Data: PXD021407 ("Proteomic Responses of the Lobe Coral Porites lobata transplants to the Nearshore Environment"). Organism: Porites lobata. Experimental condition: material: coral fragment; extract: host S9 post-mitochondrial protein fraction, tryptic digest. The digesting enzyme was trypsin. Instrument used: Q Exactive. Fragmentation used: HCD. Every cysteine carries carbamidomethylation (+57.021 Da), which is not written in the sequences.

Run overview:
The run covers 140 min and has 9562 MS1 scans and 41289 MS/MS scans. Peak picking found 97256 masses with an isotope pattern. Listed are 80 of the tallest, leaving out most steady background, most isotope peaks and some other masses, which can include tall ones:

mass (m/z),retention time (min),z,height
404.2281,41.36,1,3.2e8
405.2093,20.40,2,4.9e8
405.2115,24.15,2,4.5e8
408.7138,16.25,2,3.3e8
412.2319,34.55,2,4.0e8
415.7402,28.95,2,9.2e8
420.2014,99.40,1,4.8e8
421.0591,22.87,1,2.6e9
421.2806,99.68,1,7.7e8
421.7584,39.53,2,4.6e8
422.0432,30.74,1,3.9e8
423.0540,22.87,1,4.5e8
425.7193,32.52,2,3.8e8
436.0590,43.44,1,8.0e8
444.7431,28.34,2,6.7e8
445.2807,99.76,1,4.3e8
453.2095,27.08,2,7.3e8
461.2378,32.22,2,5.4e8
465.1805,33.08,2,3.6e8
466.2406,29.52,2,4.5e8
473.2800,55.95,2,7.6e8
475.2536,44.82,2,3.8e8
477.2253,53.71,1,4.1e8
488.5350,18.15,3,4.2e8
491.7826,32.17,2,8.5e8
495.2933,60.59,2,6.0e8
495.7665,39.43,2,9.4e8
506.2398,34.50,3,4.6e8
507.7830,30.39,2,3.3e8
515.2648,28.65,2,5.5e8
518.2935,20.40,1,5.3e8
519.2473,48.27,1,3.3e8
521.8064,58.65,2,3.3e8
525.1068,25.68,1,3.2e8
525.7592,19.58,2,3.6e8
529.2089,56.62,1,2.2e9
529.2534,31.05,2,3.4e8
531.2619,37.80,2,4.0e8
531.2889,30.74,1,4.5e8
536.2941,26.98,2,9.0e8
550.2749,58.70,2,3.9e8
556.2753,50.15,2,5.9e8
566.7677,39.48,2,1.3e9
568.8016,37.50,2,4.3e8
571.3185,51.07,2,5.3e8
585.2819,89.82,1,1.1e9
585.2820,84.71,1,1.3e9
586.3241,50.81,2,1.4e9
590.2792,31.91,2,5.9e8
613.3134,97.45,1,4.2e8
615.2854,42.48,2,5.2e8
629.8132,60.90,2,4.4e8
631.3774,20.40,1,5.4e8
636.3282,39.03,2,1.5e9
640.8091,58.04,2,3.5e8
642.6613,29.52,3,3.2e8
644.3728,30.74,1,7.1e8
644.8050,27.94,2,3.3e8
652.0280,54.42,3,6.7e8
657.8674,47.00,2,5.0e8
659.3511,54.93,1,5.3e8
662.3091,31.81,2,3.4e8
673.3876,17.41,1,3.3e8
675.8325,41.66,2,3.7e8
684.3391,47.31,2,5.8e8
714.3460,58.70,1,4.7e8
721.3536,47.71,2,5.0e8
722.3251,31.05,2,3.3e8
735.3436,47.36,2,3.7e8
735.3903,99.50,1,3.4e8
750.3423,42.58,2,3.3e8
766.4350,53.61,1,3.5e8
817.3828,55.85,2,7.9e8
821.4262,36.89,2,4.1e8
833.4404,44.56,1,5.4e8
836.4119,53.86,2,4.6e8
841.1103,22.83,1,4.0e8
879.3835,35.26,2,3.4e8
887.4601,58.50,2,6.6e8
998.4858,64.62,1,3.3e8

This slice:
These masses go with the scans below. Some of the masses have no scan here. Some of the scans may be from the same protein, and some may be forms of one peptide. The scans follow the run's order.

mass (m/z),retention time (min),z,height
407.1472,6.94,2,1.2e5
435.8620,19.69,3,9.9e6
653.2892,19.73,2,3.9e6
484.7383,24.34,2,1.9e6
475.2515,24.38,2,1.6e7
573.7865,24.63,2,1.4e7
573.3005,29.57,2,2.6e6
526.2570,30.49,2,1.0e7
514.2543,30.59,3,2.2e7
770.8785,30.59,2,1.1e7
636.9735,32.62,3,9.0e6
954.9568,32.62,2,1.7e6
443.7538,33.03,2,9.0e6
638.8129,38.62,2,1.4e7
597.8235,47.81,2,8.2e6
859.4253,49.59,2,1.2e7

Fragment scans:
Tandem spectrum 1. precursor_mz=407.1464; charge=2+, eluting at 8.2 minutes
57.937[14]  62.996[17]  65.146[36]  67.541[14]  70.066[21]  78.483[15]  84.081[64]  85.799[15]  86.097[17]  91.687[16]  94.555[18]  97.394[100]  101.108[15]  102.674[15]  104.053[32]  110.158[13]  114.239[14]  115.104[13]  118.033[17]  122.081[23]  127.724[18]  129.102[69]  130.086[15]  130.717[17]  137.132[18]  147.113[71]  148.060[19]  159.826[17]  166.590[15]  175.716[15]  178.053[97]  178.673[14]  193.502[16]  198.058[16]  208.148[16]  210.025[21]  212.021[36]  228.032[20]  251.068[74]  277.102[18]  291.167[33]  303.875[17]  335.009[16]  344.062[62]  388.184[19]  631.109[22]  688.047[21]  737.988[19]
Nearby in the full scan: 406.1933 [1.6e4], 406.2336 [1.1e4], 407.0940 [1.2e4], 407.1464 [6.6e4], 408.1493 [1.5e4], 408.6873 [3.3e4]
Best match: not identified

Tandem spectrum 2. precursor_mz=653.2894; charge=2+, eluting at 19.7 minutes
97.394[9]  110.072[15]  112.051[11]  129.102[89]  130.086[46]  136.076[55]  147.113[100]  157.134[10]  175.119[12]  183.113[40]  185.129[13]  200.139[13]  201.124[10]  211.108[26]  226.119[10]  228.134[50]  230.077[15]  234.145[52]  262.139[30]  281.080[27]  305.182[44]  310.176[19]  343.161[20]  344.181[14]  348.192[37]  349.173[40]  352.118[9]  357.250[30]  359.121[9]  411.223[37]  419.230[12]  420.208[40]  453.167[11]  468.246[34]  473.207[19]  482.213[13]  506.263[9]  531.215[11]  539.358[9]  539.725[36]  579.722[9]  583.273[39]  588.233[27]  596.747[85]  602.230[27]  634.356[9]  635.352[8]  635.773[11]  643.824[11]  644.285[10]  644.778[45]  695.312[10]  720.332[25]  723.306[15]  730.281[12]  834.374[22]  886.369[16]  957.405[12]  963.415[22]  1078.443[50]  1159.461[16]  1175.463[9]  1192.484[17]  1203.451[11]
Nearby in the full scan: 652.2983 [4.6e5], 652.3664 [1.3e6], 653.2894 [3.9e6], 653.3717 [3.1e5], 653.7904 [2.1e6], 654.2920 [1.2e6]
Best match: LNDENHYASDK
Chance of being right: 99%
From: Calponin-homology (CH) domain-containing protein (PLOB_00033707, A0ABN8P0T3)
Peak assignments:
97.394[9][?]  110.072[15][imm H]  112.051[11][?]  129.102[89][y1-H2O]  130.086[46][y1-NH3]  136.076[55][imm Y]  147.113[100][y1]  157.134[10][?]  175.119[12][?]  183.113[40][?]  185.129[13][?]  200.139[13][a2]  201.124[10][?]  211.108[26][b2-NH3]  226.119[10][?]  228.134[50][b2]  230.077[15][int(ND)]  234.145[52][?]  262.139[30][y2]  281.080[27][?]  305.182[44][?]  310.176[19][?]  343.161[20][b3]  344.181[14][?]  348.192[37][?]  349.173[40][y3]  352.118[9][?]  357.250[30][?]  359.121[9][int(NDE)]  411.223[37][?]  419.230[12][?]  420.208[40][y4]  453.167[11][?]  468.246[34][?]  473.207[19][y8-H2O 2+]  482.213[13][y8 2+]  506.263[9][?]  531.215[11][y9-NH3 2+]  539.358[9][?]  539.725[36][y9 2+]  579.722[9][?]  583.273[39][y5]  588.233[27][y10-NH3 2+]  596.747[85][y10 2+]  602.230[27][?]  634.356[9][?]  635.352[8][?]  635.773[11][?]  643.824[11][?]  644.285[10][precursor-H2O 2+]  644.778[45][precursor-NH3 2+]  695.312[10][a6]  720.332[25][y6]  723.306[15][b6]  730.281[12][?]  834.374[22][y7]  886.369[16][b7]  957.405[12][b8]  963.415[22][y8]  1078.443[50][y9]  1159.461[16][b10]  1175.463[9][y10-NH3]  1192.484[17][y10]  1203.451[11][?]

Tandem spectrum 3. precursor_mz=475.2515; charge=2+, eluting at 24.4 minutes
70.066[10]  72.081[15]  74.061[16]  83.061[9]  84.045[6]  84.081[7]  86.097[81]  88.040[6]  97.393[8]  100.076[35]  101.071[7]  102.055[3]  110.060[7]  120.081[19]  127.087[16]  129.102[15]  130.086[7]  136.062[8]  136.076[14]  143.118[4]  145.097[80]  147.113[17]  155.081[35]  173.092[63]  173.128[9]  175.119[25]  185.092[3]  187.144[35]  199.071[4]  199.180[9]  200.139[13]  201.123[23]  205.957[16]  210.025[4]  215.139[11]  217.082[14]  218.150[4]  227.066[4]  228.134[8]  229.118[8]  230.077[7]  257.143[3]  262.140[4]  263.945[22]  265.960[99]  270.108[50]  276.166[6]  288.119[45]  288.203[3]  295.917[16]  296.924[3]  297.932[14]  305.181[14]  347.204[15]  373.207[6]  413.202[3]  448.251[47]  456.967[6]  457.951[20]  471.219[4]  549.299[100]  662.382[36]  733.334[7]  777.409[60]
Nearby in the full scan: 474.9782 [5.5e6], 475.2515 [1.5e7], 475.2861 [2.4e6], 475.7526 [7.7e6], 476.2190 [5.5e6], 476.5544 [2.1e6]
Best match: ATDLTTATR
Chance of being right: 99%
From: Calponin-homology (CH) domain-containing protein (PLOB_00033707, A0ABN8P0T3)
Peak assignments:
70.066[10][?]  72.081[15][?]  74.061[16][imm T]  83.061[9][?]  84.045[6][?]  84.081[7][?]  86.097[81][imm L/I]  88.040[6][imm D]  97.393[8][?]  100.076[35][?]  101.071[7][?]  102.055[3][?]  110.060[7][?]  120.081[19][?]  127.087[16][?]  129.102[15][?]  130.086[7][?]  136.062[8][?]  136.076[14][?]  143.118[4][?]  145.097[80][a2]  147.113[17][?]  155.081[35][b2-H2O]  173.092[63][b2]  173.128[9][?]  175.119[25][y1]  185.092[3][?]  187.144[35][int(LT-CO)]  199.071[4][int(TD-H2O)]  199.180[9][?]  200.139[13][?]  201.123[23][int(DL-CO)]  205.957[16][?]  210.025[4][?]  215.139[11][int(LT)]  217.082[14][int(TD)]  218.150[4][?]  227.066[4][?]  228.134[8][?]  229.118[8][int(DL)]  230.077[7][?]  257.143[3][?]  262.140[4][?]  263.945[22][?]  265.960[99][?]  270.108[50][b3-H2O]  276.166[6][y2]  288.119[45][b3]  288.203[3][?]  295.917[16][?]  296.924[3][?]  297.932[14][?]  305.181[14][?]  347.204[15][y3]  373.207[6][?]  413.202[3][?]  448.251[47][y4]  456.967[6][?]  457.951[20][?]  471.219[4][?]  549.299[100][y5]  662.382[36][y6]  733.334[7][?]  777.409[60][y7]

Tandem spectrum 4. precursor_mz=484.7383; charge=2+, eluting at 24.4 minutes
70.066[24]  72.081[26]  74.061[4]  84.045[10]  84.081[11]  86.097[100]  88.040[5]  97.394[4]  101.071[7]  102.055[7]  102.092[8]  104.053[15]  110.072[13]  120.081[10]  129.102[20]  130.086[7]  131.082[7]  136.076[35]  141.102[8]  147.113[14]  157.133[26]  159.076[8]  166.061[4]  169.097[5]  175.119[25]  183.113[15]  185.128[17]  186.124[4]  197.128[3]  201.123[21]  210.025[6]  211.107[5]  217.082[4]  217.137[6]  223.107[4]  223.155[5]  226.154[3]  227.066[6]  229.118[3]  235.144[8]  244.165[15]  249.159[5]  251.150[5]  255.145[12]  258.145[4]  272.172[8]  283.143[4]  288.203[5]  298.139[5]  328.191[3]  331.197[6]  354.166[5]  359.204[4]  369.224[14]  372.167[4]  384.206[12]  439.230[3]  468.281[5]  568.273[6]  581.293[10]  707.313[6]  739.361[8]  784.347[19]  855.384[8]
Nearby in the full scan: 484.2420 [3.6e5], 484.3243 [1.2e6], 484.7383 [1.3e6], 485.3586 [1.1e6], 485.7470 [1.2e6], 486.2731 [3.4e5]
Best match: IASEETYR
Chance of being right: 65%
Next best: EVSASYSPK at M+1, probability 15%
From: Calponin-homology (CH) domain-containing protein (PLOB_00033707, A0ABN8P0T3), if the peptide is right
Peak assignments, taking the likeliest candidate:
70.066[24][?]  72.081[26][?]  74.061[4][imm T]  84.045[10][imm E-H2O]  84.081[11][?]  86.097[100][imm L/I]  88.040[5][?]  97.394[4][?]  101.071[7][?]  102.055[7][imm E]  102.092[8][?]  104.053[15][?]  110.072[13][?]  120.081[10][?]  129.102[20][?]  130.086[7][?]  131.082[7][?]  136.076[35][imm Y]  141.102[8][?]  147.113[14][?]  157.133[26][a2]  159.076[8][?]  166.061[4][?]  169.097[5][?]  175.119[25][y1]  183.113[15][?]  185.128[17][b2]  186.124[4][?]  197.128[3][?]  201.123[21][?]  210.025[6][?]  211.107[5][?]  217.082[4][?]  217.137[6][?]  223.107[4][?]  223.155[5][?]  226.154[3][?]  227.066[6][?]  229.118[3][?]  235.144[8][?]  244.165[15][a3]  249.159[5][?]  251.150[5][?]  255.145[12][?]  258.145[4][?]  272.172[8][?]  283.143[4][?]  288.203[5][?]  298.139[5][?]  328.191[3][?]  331.197[6][?]  354.166[5][?]  359.204[4][?]  369.224[14][?]  372.167[4][?]  384.206[12][?]  439.230[3][y3]  468.281[5][?]  568.273[6][y4]  581.293[10][?]  707.313[6][?]  739.361[8][?]  784.347[19][y6]  855.384[8][y7]

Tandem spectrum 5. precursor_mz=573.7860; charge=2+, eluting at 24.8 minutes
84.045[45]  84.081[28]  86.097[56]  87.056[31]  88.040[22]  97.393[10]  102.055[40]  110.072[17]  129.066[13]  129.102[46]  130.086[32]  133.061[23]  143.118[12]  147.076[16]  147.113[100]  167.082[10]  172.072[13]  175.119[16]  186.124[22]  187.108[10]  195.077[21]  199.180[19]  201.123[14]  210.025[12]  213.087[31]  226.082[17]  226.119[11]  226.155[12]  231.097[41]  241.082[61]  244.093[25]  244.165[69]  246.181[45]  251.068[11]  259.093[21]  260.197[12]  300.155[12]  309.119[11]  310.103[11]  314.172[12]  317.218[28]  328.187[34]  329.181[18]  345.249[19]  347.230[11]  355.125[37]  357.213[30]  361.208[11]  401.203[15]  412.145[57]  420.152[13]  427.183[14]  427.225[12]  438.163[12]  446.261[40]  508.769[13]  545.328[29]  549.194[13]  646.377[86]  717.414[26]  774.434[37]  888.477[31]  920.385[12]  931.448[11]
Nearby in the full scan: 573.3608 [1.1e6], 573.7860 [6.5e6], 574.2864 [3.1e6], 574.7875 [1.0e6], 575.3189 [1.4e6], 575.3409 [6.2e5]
Best match: EENGATVEAVK
Chance of being right: 99%
From: Calponin-homology (CH) domain-containing protein (PLOB_00033707, A0ABN8P0T3)
Peak assignments:
84.045[45][imm E-H2O]  84.081[28][imm K-NH3]  86.097[56][?]  87.056[31][imm N]  88.040[22][?]  97.393[10][?]  102.055[40][a1]  110.072[17][?]  129.066[13][int(GA)]  129.102[46][y1-H2O]  130.086[32][y1-NH3]  133.061[23][?]  143.118[12][?]  147.076[16][?]  147.113[100][y1]  167.082[10][?]  172.072[13][int(NG)]  175.119[16][?]  186.124[22][?]  187.108[10][?]  195.077[21][?]  199.180[19][?]  201.123[14][int(TV)]  210.025[12][?]  213.087[31][?]  226.082[17][int(EN-H2O)]  226.119[11][?]  226.155[12][?]  231.097[41][a2]  241.082[61][b2-H2O]  244.093[25][int(EN)]  244.165[69][?]  246.181[45][y2]  251.068[11][?]  259.093[21][b2]  260.197[12][?]  300.155[12][int(VEA)]  309.119[11][?]  310.103[11][?]  314.172[12][?]  317.218[28][y3]  328.187[34][?]  329.181[18][int(GATV)]  345.249[19][?]  347.230[11][?]  355.125[37][b3-H2O]  357.213[30][?]  361.208[11][?]  401.203[15][int(ATVE)]  412.145[57][b4-H2O]  420.152[13][?]  427.183[14][?]  427.225[12][?]  438.163[12][?]  446.261[40][y4]  508.769[13][?]  545.328[29][y5]  549.194[13][?]  646.377[86][y6]  717.414[26][y7]  774.434[37][y8]  888.477[31][y9]  920.385[12][?]  931.448[11][?]

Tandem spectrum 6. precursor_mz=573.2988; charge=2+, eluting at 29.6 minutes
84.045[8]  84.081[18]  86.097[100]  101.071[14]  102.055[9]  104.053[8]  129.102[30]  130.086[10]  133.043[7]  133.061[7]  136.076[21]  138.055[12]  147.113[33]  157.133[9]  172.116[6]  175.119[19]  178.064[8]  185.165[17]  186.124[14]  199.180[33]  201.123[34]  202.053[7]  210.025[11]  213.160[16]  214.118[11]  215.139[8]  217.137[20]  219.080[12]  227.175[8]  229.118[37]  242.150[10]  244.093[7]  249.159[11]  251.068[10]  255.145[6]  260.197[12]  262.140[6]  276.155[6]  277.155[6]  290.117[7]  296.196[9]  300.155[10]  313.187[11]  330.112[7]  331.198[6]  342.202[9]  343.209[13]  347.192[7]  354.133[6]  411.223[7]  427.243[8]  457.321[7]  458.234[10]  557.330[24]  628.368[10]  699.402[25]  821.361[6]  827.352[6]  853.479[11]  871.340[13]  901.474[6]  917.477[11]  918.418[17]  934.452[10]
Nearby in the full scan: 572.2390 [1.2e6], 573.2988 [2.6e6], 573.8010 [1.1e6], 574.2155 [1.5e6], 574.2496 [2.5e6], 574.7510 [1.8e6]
Best match: VEAM[Oxidation]AAPLAEK
Chance of being right: 95%
From: Calponin-homology (CH) domain-containing protein (PLOB_00033707, A0ABN8P0T3)
Peak assignments:
84.045[8][imm E-H2O]  84.081[18][imm K-NH3]  86.097[100][imm L/I]  101.071[14][?]  102.055[9][imm E]  104.053[8][imm M]  129.102[30][y1-H2O]  130.086[10][y1-NH3]  133.043[7][?]  133.061[7][?]  136.076[21][?]  138.055[12][?]  147.113[33][y1]  157.133[9][?]  172.116[6][?]  175.119[19][?]  178.064[8][?]  185.165[17][?]  186.124[14][?]  199.180[33][?]  201.123[34][a2]  202.053[7][?]  210.025[11][?]  213.160[16][?]  214.118[11][?]  215.139[8][?]  217.137[20][?]  219.080[12][?]  227.175[8][?]  229.118[37][b2]  242.150[10][?]  244.093[7][?]  249.159[11][?]  251.068[10][?]  255.145[6][?]  260.197[12][?]  262.140[6][?]  276.155[6][y2]  277.155[6][?]  290.117[7][int(AM[Oxidation]A)]  296.196[9][?]  300.155[10][b3]  313.187[11][?]  330.112[7][?]  331.198[6][?]  342.202[9][?]  343.209[13][?]  347.192[7][y3]  354.133[6][?]  411.223[7][int(PLAE)]  427.243[8][?]  457.321[7][?]  458.234[10][?]  557.330[24][y5]  628.368[10][y6]  699.402[25][y7]  821.361[6][?]  827.352[6][?]  853.479[11][y9-CH4SO]  871.340[13][?]  901.474[6][?]  917.477[11][y9]  918.418[17][?]  934.452[10][?]

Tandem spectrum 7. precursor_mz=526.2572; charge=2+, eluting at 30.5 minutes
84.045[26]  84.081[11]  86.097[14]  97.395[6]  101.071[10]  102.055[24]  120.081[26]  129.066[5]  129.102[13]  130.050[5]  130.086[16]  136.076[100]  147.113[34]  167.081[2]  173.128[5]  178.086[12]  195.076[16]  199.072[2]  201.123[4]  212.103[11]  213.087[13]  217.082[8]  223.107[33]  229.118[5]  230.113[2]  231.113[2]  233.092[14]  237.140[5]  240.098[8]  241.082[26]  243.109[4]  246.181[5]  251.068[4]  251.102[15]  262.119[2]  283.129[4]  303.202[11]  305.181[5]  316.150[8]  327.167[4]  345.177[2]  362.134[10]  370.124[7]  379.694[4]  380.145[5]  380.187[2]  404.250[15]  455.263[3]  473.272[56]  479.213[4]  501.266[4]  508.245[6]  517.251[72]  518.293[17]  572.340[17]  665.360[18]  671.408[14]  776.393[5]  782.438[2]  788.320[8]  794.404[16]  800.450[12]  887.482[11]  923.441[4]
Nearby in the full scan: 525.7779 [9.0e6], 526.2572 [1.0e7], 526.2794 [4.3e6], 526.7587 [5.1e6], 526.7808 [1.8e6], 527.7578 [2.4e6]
Best match: QEEFNTGVK
Chance of being right: 99%
From: Calponin-homology (CH) domain-containing protein (PLOB_00033707, A0ABN8P0T3)
Peak assignments:
84.045[26][imm E-H2O]  84.081[11][imm K-NH3]  86.097[14][?]  97.395[6][?]  101.071[10][a1]  102.055[24][imm E]  120.081[26][imm F]  129.066[5][?]  129.102[13][y1-H2O]  130.050[5][?]  130.086[16][y1-NH3]  136.076[100][?]  147.113[34][y1]  167.081[2][?]  173.128[5][?]  178.086[12][?]  195.076[16][?]  199.072[2][?]  201.123[4][?]  212.103[11][?]  213.087[13][?]  217.082[8][?]  223.107[33][?]  229.118[5][?]  230.113[2][a2]  231.113[2][?]  233.092[14][?]  237.140[5][?]  240.098[8][b2-H2O]  241.082[26][b2-NH3]  243.109[4][?]  246.181[5][y2]  251.068[4][?]  251.102[15][?]  262.119[2][?]  283.129[4][?]  303.202[11][y3]  305.181[5][?]  316.150[8][?]  327.167[4][?]  345.177[2][?]  362.134[10][?]  370.124[7][b3-NH3]  379.694[4][?]  380.145[5][?]  380.187[2][?]  404.250[15][y4]  455.263[3][?]  473.272[56][?]  479.213[4][?]  501.266[4][y5-NH3]  508.245[6][?]  517.251[72][precursor-H2O 2+]  518.293[17][y5]  572.340[17][?]  665.360[18][y6]  671.408[14][?]  776.393[5][y7-H2O]  782.438[2][?]  788.320[8][b7-H2O]  794.404[16][y7]  800.450[12][?]  887.482[11][?]  923.441[4][y8]
Likely co-fragmented peptide: YSEVVPAGTK, charge 2, m/z 525.78; its peaks: 251.10 -> b2 | 305.18 -> y3 | 380.15 -> b3 | 473.27 -> y5 | 479.21 -> b4 | 572.34 -> y6 | 671.41 -> y7 | 800.45 -> y8 | 887.48 -> y9

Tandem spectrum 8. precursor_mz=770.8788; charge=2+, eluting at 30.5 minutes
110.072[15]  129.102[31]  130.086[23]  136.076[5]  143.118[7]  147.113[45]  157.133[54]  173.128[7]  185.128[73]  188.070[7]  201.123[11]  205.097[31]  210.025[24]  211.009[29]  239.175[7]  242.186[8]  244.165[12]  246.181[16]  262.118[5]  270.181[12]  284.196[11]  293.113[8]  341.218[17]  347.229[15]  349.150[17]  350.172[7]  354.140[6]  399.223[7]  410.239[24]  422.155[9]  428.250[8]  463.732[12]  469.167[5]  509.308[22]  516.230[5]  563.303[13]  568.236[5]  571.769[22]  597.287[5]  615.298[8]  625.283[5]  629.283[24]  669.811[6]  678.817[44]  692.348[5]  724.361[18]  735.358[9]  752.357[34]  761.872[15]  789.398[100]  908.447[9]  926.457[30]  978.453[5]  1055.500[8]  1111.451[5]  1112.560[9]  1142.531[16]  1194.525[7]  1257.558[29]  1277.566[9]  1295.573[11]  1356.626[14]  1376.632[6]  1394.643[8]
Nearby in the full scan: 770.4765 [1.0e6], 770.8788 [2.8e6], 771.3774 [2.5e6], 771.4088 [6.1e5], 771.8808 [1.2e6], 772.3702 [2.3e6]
Best match: ALVDSEHPESETVK
Chance of being right: 99%
From: Calponin-homology (CH) domain-containing protein (PLOB_00033707, A0ABN8P0T3)
Peak assignments:
110.072[15][imm H]  129.102[31][y1-H2O]  130.086[23][y1-NH3]  136.076[5][?]  143.118[7][?]  147.113[45][y1]  157.133[54][a2]  173.128[7][int(TV-CO)]  185.128[73][b2]  188.070[7][?]  201.123[11][int(TV)]  205.097[31][?]  210.025[24][?]  211.009[29][?]  239.175[7][?]  242.186[8][?]  244.165[12][?]  246.181[16][y2]  262.118[5][?]  270.181[12][?]  284.196[11][b3]  293.113[8][?]  341.218[17][?]  347.229[15][y3]  349.150[17][?]  350.172[7][?]  354.140[6][int(SEH)]  399.223[7][b4]  410.239[24][?]  422.155[9][?]  428.250[8][?]  463.732[12][y8 2+]  469.167[5][int(DSEH)]  509.308[22][?]  516.230[5][?]  563.303[13][y5]  568.236[5][?]  571.769[22][y10 2+]  597.287[5][b6-H2O]  615.298[8][b6]  625.283[5][?]  629.283[24][y11 2+]  669.811[6][y12-H2O 2+]  678.817[44][y12 2+]  692.348[5][y6]  724.361[18][a7]  735.358[9][y13 2+]  752.357[34][b7]  761.872[15][precursor-H2O 2+]  789.398[100][y7]  908.447[9][y8-H2O]  926.457[30][y8]  978.453[5][b9]  1055.500[8][y9]  1111.451[5][?]  1112.560[9][?]  1142.531[16][y10]  1194.525[7][b11]  1257.558[29][y11]  1277.566[9][b12-H2O]  1295.573[11][b12]  1356.626[14][y12]  1376.632[6][b13-H2O]  1394.643[8][b13]

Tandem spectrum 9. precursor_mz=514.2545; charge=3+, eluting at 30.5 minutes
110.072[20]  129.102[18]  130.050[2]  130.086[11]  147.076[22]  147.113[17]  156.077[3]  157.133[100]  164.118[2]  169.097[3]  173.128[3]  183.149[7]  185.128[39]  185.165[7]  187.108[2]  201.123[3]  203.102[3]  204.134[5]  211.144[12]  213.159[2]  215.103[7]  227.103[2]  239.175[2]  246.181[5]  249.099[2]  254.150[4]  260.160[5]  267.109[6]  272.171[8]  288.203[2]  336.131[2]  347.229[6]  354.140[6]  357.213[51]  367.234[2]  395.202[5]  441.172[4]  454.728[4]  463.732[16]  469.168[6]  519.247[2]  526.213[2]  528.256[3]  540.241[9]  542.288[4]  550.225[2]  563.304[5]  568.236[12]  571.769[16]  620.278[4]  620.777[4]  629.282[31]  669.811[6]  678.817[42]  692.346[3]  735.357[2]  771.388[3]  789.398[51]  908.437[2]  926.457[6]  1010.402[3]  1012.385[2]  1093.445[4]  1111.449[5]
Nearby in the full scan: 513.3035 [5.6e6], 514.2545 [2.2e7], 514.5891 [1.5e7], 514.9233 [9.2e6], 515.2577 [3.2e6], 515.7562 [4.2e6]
The same neutral mass as scan 8, at another charge and at about the same time. The peaks in common include that scan's y6, y7, y8, y8 2+, y10 2+, y11 2+, y12 2+ and y13 2+.
Best match: ALVDSEHPESETVK
Chance of being right: 99%
From: Calponin-homology (CH) domain-containing protein (PLOB_00033707, A0ABN8P0T3)
Peak assignments:
110.072[20][imm H]  129.102[18][y1-H2O]  130.050[2][?]  130.086[11][y1-NH3]  147.076[22][?]  147.113[17][y1]  156.077[3][?]  157.133[100][a2]  164.118[2][?]  169.097[3][?]  173.128[3][int(TV-CO)]  183.149[7][?]  185.128[39][b2]  185.165[7][int(LV-CO)]  187.108[2][int(VD-CO)]  201.123[3][int(TV)]  203.102[3][?]  204.134[5][?]  211.144[12][?]  213.159[2][int(LV)]  215.103[7][int(VD)]  227.103[2][int(PE)]  239.175[2][?]  246.181[5][y2]  249.099[2][int(EH-H2O)]  254.150[4][?]  260.160[5][?]  267.109[6][int(EH)]  272.171[8][?]  288.203[2][?]  336.131[2][int(SEH-H2O)]  347.229[6][y3]  354.140[6][int(SEH)]  357.213[51][?]  367.234[2][?]  395.202[5][y7 2+]  441.172[4][?]  454.728[4][y8-H2O 2+]  463.732[16][y8 2+]  469.168[6][int(DSEH)]  519.247[2][y9-H2O 2+]  526.213[2][?]  528.256[3][y9 2+]  540.241[9][?]  542.288[4][?]  550.225[2][?]  563.304[5][y5]  568.236[12][?]  571.769[16][y10 2+]  620.278[4][y11-H2O 2+]  620.777[4][y11-H2O 2+ isotope]  629.282[31][y11 2+]  669.811[6][y12-H2O 2+]  678.817[42][y12 2+]  692.346[3][y6]  735.357[2][y13 2+]  771.388[3][y7-H2O]  789.398[51][y7]  908.437[2][?]  926.457[6][y8]  1010.402[3][?]  1012.385[2][?]  1093.445[4][?]  1111.449[5][?]

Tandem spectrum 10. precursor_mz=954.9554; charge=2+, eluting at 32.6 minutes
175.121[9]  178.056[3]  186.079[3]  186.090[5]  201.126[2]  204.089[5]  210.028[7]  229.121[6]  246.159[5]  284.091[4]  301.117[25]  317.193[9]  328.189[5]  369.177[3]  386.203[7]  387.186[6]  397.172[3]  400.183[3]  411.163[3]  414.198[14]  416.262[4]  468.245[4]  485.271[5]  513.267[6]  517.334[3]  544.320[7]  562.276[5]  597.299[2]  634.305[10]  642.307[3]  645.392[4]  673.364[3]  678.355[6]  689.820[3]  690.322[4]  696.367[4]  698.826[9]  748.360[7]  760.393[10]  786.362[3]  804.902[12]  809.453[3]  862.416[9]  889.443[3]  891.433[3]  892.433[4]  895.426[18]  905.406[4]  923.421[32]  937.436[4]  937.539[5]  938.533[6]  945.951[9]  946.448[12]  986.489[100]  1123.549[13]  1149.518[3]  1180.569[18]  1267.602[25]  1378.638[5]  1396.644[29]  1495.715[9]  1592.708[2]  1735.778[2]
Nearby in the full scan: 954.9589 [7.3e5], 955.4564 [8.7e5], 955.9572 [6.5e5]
Best match: GQDLVESGHPESEQVAAR
Chance of being right: 99%
From: Calponin-homology (CH) domain-containing protein (PLOB_00033707, A0ABN8P0T3)
Peak assignments:
175.121[9][y1]  178.056[3][?]  186.079[3][?]  186.090[5][b2]  201.126[2][?]  204.089[5][?]  210.028[7][?]  229.121[6][?]  246.159[5][y2]  284.091[4][b3-NH3]  301.117[25][b3]  317.193[9][y3]  328.189[5][int(DLV)]  369.177[3][?]  386.203[7][a4]  387.186[6][?]  397.172[3][b4-NH3]  400.183[3][?]  411.163[3][int(ESGH)]  414.198[14][b4]  416.262[4][y4]  468.245[4][?]  485.271[5][a5]  513.267[6][b5]  517.334[3][?]  544.320[7][y5]  562.276[5][y10 2+]  597.299[2][?]  634.305[10][y12 2+]  642.307[3][b6]  645.392[4][?]  673.364[3][y6]  678.355[6][?]  689.820[3][y13-H2O 2+]  690.322[4][y13-H2O 2+ isotope]  696.367[4][?]  698.826[9][y13 2+]  748.360[7][y14 2+]  760.393[10][y7]  786.362[3][b8]  804.902[12][y15 2+]  809.453[3][?]  862.416[9][y16 2+]  889.443[3][y8]  891.433[3][?]  892.433[4][?]  895.426[18][a9]  905.406[4][b9-H2O]  923.421[32][b9]  937.436[4][?]  937.539[5][?]  938.533[6][?]  945.951[9][precursor-H2O 2+]  946.448[12][precursor-NH3 2+]  986.489[100][y9]  1123.549[13][y10]  1149.518[3][b11]  1180.569[18][y11]  1267.602[25][y12]  1378.638[5][y13-H2O]  1396.644[29][y13]  1495.715[9][y14]  1592.708[2][b15]  1735.778[2][?]

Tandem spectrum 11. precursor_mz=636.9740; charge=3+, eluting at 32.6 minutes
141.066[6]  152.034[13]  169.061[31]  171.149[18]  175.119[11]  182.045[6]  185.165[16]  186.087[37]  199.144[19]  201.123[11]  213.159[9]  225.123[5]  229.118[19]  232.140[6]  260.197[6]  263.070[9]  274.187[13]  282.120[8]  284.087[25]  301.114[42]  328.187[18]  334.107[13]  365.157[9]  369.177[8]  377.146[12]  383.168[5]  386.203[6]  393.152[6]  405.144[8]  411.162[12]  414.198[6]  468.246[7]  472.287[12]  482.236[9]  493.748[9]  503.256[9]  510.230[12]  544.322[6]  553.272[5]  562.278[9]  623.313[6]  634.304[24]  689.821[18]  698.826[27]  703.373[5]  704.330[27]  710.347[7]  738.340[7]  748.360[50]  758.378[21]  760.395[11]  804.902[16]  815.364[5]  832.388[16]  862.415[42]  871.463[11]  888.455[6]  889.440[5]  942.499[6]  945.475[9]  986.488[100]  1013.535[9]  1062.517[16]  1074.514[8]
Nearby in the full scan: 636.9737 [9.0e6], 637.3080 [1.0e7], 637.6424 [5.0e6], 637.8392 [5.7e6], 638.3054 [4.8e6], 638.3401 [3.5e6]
The same neutral mass as scan 10, in a different charge state and at about the same time. Shared peaks include that scan's y8, y9, y10 2+, y12 2+, y13 2+, y14 2+, y15 2+ and y16 2+.
Best match: GQDLVESGHPESEQVAAR
Chance of being right: 99%
From: Calponin-homology (CH) domain-containing protein (PLOB_00033707, A0ABN8P0T3)
Peak assignments:
141.066[6][?]  152.034[13][?]  169.061[31][b2-NH3]  171.149[18][?]  175.119[11][y1]  182.045[6][?]  185.165[16][int(LV-CO)]  186.087[37][b2]  199.144[19][?]  201.123[11][int(DL-CO)]  213.159[9][int(LV)]  225.123[5][?]  229.118[19][int(DL)]  232.140[6][?]  260.197[6][?]  263.070[9][?]  274.187[13][?]  282.120[8][int(SGH)]  284.087[25][b3-NH3]  301.114[42][b3]  328.187[18][int(DLV)]  334.107[13][?]  365.157[9][?]  369.177[8][?]  377.146[12][?]  383.168[5][?]  386.203[6][a4]  393.152[6][?]  405.144[8][?]  411.162[12][int(ESGH)]  414.198[6][b4]  468.246[7][?]  472.287[12][?]  482.236[9][?]  493.748[9][y9 2+]  503.256[9][?]  510.230[12][?]  544.322[6][y5]  553.272[5][y10-H2O 2+]  562.278[9][y10 2+]  623.313[6][?]  634.304[24][y12 2+]  689.821[18][y13-H2O 2+]  698.826[27][y13 2+]  703.373[5][?]  704.330[27][?]  710.347[7][?]  738.340[7][?]  748.360[50][y14 2+]  758.378[21][?]  760.395[11][y7]  804.902[16][y15 2+]  815.364[5][?]  832.388[16][b16 2+]  862.415[42][y16 2+]  871.463[11][?]  888.455[6][?]  889.440[5][y8]  942.499[6][?]  945.475[9][?]  986.488[100][y9]  1013.535[9][?]  1062.517[16][?]  1074.514[8][?]

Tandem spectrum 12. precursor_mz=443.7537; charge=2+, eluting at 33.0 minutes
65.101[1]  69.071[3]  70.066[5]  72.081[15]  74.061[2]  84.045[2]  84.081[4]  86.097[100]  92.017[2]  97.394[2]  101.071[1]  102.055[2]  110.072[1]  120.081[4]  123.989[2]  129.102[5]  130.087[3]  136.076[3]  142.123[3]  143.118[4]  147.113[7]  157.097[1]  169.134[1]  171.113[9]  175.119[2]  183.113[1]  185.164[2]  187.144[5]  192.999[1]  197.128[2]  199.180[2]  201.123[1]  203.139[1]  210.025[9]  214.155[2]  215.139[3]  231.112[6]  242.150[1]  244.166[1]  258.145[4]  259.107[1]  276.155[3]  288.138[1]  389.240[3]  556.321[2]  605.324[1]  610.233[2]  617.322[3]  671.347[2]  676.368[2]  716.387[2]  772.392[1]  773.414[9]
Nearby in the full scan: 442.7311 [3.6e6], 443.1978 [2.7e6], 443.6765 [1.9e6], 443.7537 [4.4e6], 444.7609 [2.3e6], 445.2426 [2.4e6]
Best match: IGVNNIEK
Chance of being right: 99%
From: Delta-aminolevulinic acid dehydratase (PLOB_00047969, A0ABN8N2Z7)
Peak assignments:
65.101[1][?]  69.071[3][?]  70.066[5][?]  72.081[15][imm V]  74.061[2][?]  84.045[2][imm E-H2O]  84.081[4][imm K-NH3]  86.097[100][imm L/I]  92.017[2][?]  97.394[2][?]  101.071[1][?]  102.055[2][imm E]  110.072[1][?]  120.081[4][?]  123.989[2][?]  129.102[5][y1-H2O]  130.087[3][y1-NH3]  136.076[3][?]  142.123[3][?]  143.118[4][a2]  147.113[7][y1]  157.097[1][int(GV)]  169.134[1][?]  171.113[9][b2]  175.119[2][?]  183.113[1][?]  185.164[2][?]  187.144[5][?]  192.999[1][?]  197.128[2][?]  199.180[2][?]  201.123[1][?]  203.139[1][?]  210.025[9][?]  214.155[2][?]  215.139[3][?]  231.112[6][?]  242.150[1][?]  244.166[1][?]  258.145[4][y2-H2O]  259.107[1][?]  276.155[3][y2]  288.138[1][?]  389.240[3][y3]  556.321[2][?]  605.324[1][?]  610.233[2][?]  617.322[3][y5]  671.347[2][?]  676.368[2][?]  716.387[2][y6]  772.392[1][?]  773.414[9][y7]

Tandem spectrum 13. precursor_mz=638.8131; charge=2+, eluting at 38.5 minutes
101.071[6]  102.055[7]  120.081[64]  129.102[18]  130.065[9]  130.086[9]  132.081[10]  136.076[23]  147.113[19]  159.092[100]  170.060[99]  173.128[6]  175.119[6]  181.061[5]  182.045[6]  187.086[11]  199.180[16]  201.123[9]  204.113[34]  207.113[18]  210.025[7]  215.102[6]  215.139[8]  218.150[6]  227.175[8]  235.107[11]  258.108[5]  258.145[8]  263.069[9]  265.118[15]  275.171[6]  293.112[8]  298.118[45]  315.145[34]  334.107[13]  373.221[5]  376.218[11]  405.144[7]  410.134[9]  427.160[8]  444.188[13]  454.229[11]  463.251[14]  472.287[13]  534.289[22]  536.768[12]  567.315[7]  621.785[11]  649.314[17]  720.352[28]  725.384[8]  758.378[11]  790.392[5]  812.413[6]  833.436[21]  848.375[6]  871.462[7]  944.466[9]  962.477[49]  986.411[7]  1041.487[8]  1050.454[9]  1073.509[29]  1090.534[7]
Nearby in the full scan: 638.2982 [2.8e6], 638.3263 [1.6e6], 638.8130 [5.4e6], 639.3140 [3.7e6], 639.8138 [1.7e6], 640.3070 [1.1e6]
Best match: WQELADASTQK
Chance of being right: 99%
From: Calponin-homology (CH) domain-containing protein (PLOB_00033707, A0ABN8P0T3)
Peak assignments:
101.071[6][imm Q]  102.055[7][imm E]  120.081[64][?]  129.102[18][y1-H2O]  130.065[9][?]  130.086[9][y1-NH3]  132.081[10][?]  136.076[23][?]  147.113[19][y1]  159.092[100][imm W]  170.060[99][?]  173.128[6][?]  175.119[6][?]  181.061[5][?]  182.045[6][?]  187.086[11][?]  199.180[16][?]  201.123[9][?]  204.113[34][?]  207.113[18][?]  210.025[7][?]  215.102[6][?]  215.139[8][?]  218.150[6][?]  227.175[8][?]  235.107[11][?]  258.108[5][int(QE)]  258.145[8][y2-NH3]  263.069[9][?]  265.118[15][?]  275.171[6][y2]  293.112[8][?]  298.118[45][b2-NH3]  315.145[34][b2]  334.107[13][?]  373.221[5][?]  376.218[11][y3]  405.144[7][?]  410.134[9][?]  427.160[8][b3-NH3]  444.188[13][b3]  454.229[11][?]  463.251[14][y4]  472.287[13][?]  534.289[22][y5]  536.768[12][y10-H2O 2+]  567.315[7][?]  621.785[11][?]  649.314[17][y6]  720.352[28][y7]  725.384[8][?]  758.378[11][?]  790.392[5][?]  812.413[6][?]  833.436[21][y8]  848.375[6][?]  871.462[7][?]  944.466[9][y9-H2O]  962.477[49][y9]  986.411[7][?]  1041.487[8][?]  1050.454[9][?]  1073.509[29][y10-NH3]  1090.534[7][y10]

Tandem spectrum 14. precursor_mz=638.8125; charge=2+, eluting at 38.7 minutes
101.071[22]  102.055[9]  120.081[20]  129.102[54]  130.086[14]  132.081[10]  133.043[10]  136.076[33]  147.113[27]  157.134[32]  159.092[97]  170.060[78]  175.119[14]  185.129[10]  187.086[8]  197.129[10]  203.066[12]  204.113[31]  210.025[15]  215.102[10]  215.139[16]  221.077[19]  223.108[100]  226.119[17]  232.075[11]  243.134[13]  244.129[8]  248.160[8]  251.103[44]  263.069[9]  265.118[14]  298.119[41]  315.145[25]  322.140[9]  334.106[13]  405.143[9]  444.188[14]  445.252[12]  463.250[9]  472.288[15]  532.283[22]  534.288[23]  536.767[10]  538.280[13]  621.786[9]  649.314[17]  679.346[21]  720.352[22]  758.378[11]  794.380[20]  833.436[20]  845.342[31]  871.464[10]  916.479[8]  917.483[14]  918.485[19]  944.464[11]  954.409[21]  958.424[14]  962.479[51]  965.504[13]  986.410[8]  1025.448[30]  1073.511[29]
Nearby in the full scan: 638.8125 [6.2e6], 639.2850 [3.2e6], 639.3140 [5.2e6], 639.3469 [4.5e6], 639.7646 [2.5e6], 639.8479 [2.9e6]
The same precursor as scan 13 and at about the same time. Shared peaks include scan 13's b3, y1, y4, y5, y6, y7, y8 and y9.
Best match: WQELADASTQK
Chance of being right: 98%
From: Calponin-homology (CH) domain-containing protein (PLOB_00033707, A0ABN8P0T3)
Peak assignments:
101.071[22][imm Q]  102.055[9][imm E]  120.081[20][?]  129.102[54][y1-H2O]  130.086[14][y1-NH3]  132.081[10][?]  133.043[10][?]  136.076[33][?]  147.113[27][y1]  157.134[32][?]  159.092[97][imm W]  170.060[78][?]  175.119[14][?]  185.129[10][?]  187.086[8][?]  197.129[10][?]  203.066[12][?]  204.113[31][?]  210.025[15][?]  215.102[10][?]  215.139[16][?]  221.077[19][?]  223.108[100][?]  226.119[17][?]  232.075[11][?]  243.134[13][?]  244.129[8][?]  248.160[8][?]  251.103[44][?]  263.069[9][?]  265.118[14][?]  298.119[41][b2-NH3]  315.145[25][b2]  322.140[9][?]  334.106[13][?]  405.143[9][?]  444.188[14][b3]  445.252[12][?]  463.250[9][y4]  472.288[15][?]  532.283[22][?]  534.288[23][y5]  536.767[10][y10-H2O 2+]  538.280[13][?]  621.786[9][?]  649.314[17][y6]  679.346[21][?]  720.352[22][y7]  758.378[11][?]  794.380[20][?]  833.436[20][y8]  845.342[31][?]  871.464[10][?]  916.479[8][?]  917.483[14][?]  918.485[19][?]  944.464[11][y9-H2O]  954.409[21][?]  958.424[14][?]  962.479[51][y9]  965.504[13][?]  986.410[8][?]  1025.448[30][?]  1073.511[29][y10-NH3]

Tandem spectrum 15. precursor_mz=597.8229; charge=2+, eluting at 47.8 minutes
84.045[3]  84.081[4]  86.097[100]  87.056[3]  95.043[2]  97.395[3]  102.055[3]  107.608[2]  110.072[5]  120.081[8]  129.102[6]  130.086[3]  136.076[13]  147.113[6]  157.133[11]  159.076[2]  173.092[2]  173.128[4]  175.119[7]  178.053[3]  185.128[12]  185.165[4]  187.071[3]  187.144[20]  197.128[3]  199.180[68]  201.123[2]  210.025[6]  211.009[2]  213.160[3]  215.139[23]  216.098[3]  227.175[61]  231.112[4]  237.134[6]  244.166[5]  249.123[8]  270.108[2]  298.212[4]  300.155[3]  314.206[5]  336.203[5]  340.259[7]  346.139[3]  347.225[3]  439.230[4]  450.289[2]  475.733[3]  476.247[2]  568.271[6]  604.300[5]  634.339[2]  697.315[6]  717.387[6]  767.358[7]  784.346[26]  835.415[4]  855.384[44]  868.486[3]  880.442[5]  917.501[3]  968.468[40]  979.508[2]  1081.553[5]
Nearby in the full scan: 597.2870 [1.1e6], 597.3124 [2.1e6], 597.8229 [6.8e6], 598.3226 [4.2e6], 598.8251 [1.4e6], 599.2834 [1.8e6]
Best match: LLIASEETYR
Chance of being right: 99%
From: Calponin-homology (CH) domain-containing protein (PLOB_00033707, A0ABN8P0T3)
Peak assignments:
84.045[3][imm E-H2O]  84.081[4][?]  86.097[100][imm L/I]  87.056[3][?]  95.043[2][?]  97.395[3][?]  102.055[3][imm E]  107.608[2][?]  110.072[5][?]  120.081[8][?]  129.102[6][?]  130.086[3][?]  136.076[13][imm Y]  147.113[6][?]  157.133[11][int(IA-CO)]  159.076[2][int(AS)]  173.092[2][?]  173.128[4][?]  175.119[7][y1]  178.053[3][?]  185.128[12][int(IA)]  185.165[4][?]  187.071[3][?]  187.144[20][?]  197.128[3][?]  199.180[68][a2]  201.123[2][?]  210.025[6][?]  211.009[2][?]  213.160[3][?]  215.139[23][?]  216.098[3][?]  227.175[61][b2]  231.112[4][?]  237.134[6][?]  244.166[5][?]  249.123[8][?]  270.108[2][?]  298.212[4][int(LIA)]  300.155[3][?]  314.206[5][?]  336.203[5][?]  340.259[7][b3]  346.139[3][?]  347.225[3][?]  439.230[4][y3]  450.289[2][?]  475.733[3][y8-H2O 2+]  476.247[2][?]  568.271[6][y4]  604.300[5][?]  634.339[2][?]  697.315[6][y5]  717.387[6][?]  767.358[7][?]  784.346[26][y6]  835.415[4][?]  855.384[44][y7]  868.486[3][?]  880.442[5][?]  917.501[3][?]  968.468[40][y8]  979.508[2][?]  1081.553[5][y9]
Likely co-fragmented peptide: EFSIIQNGASK, charge 2, m/z 597.31; its peaks: 147.11 -> y1 | 476.25 -> y5 | 604.30 -> y6 | 717.39 -> y7 | 917.50 -> y9

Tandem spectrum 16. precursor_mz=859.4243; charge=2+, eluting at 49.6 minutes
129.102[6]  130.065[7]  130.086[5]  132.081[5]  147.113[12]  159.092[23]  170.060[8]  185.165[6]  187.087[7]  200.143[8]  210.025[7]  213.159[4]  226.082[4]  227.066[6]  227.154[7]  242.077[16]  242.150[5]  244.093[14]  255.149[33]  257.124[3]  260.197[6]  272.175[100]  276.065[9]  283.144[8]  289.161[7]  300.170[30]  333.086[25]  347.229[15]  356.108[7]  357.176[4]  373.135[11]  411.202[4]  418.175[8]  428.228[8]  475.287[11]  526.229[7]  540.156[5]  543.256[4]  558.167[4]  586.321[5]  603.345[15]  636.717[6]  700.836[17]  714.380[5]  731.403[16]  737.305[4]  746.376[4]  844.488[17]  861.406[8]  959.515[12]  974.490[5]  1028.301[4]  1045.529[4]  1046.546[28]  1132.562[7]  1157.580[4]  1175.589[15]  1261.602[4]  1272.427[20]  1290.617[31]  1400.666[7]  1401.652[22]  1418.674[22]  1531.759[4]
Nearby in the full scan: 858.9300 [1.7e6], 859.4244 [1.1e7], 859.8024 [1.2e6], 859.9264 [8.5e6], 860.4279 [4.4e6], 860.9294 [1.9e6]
Best match: WIQDESDLQQQSLK
Chance of being right: 99%
From: Calponin-homology (CH) domain-containing protein (PLOB_00033707, A0ABN8P0T3)
Peak assignments:
129.102[6][y1-H2O]  130.065[7][?]  130.086[5][y1-NH3]  132.081[5][?]  147.113[12][y1]  159.092[23][imm W]  170.060[8][?]  185.165[6][?]  187.087[7][?]  200.143[8][?]  210.025[7][?]  213.159[4][?]  226.082[4][?]  227.066[6][?]  227.154[7][?]  242.077[16][?]  242.150[5][int(IQ)]  244.093[14][int(QD)]  255.149[33][?]  257.124[3][int(QQ)]  260.197[6][y2]  272.175[100][a2]  276.065[9][?]  283.144[8][?]  289.161[7][?]  300.170[30][b2]  333.086[25][?]  347.229[15][y3]  356.108[7][?]  357.176[4][int(IQD)]  373.135[11][int(QDE)]  411.202[4][b3-NH3]  418.175[8][?]  428.228[8][b3]  475.287[11][y4]  526.229[7][b4-NH3]  540.156[5][?]  543.256[4][b4]  558.167[4][?]  586.321[5][y5-NH3]  603.345[15][y5]  636.717[6][?]  700.836[17][y12-H2O 2+]  714.380[5][y6-NH3]  731.403[16][y6]  737.305[4][?]  746.376[4][?]  844.488[17][y7]  861.406[8][?]  959.515[12][y8]  974.490[5][?]  1028.301[4][?]  1045.529[4][?]  1046.546[28][y9]  1132.562[7][?]  1157.580[4][y10-H2O]  1175.589[15][y10]  1261.602[4][?]  1272.427[20][?]  1290.617[31][y11]  1400.666[7][y12-H2O]  1401.652[22][y12-NH3]  1418.674[22][y12]  1531.759[4][y13]

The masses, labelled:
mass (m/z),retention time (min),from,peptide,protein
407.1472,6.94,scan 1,unlabelled,-
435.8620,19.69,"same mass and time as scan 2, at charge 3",LNDENHYASDK,Calponin-homology (CH) domain-containing protein (A0ABN8P0T3)
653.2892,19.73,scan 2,LNDENHYASDK,Calponin-homology (CH) domain-containing protein (A0ABN8P0T3)
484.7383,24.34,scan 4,IASEETYR (uncertain),"Calponin-homology (CH) domain-containing protein (A0ABN8P0T3), if the peptide is right"
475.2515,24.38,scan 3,ATDLTTATR,Calponin-homology (CH) domain-containing protein (A0ABN8P0T3)
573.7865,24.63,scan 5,EENGATVEAVK,Calponin-homology (CH) domain-containing protein (A0ABN8P0T3)
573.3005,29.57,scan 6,VEAM[Oxidation]AAPLAEK,Calponin-homology (CH) domain-containing protein (A0ABN8P0T3)
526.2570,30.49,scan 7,QEEFNTGVK,Calponin-homology (CH) domain-containing protein (A0ABN8P0T3)
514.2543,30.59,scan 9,ALVDSEHPESETVK,Calponin-homology (CH) domain-containing protein (A0ABN8P0T3)
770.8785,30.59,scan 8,ALVDSEHPESETVK,Calponin-homology (CH) domain-containing protein (A0ABN8P0T3)
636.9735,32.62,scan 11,GQDLVESGHPESEQVAAR,Calponin-homology (CH) domain-containing protein (A0ABN8P0T3)
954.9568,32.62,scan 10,GQDLVESGHPESEQVAAR,Calponin-homology (CH) domain-containing protein (A0ABN8P0T3)
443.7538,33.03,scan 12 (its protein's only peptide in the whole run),IGVNNIEK,Delta-aminolevulinic acid dehydratase (A0ABN8N2Z7) (rests on one peptide)
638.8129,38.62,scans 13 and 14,WQELADASTQK,Calponin-homology (CH) domain-containing protein (A0ABN8P0T3)
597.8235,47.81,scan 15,LLIASEETYR,Calponin-homology (CH) domain-containing protein (A0ABN8P0T3)
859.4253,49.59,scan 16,WIQDESDLQQQSLK,Calponin-homology (CH) domain-containing protein (A0ABN8P0T3)

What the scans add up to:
- Scans 2, 3, 5, 6, 7, 8, 9, 10, 11, 13, 14, 15 and 16: 10 peptides of Calponin-homology (CH) domain-containing protein (PLOB_00033707, A0ABN8P0T3). These scans cover residues 1170-1183, 1237-1247, 1277-1287, 1337-1346, 1404-1414, 1424-1432, 1451-1459, 1510-1520, 1591-1608 and 1699-1712 of its 1911 residues. Scan 4 may belong here too.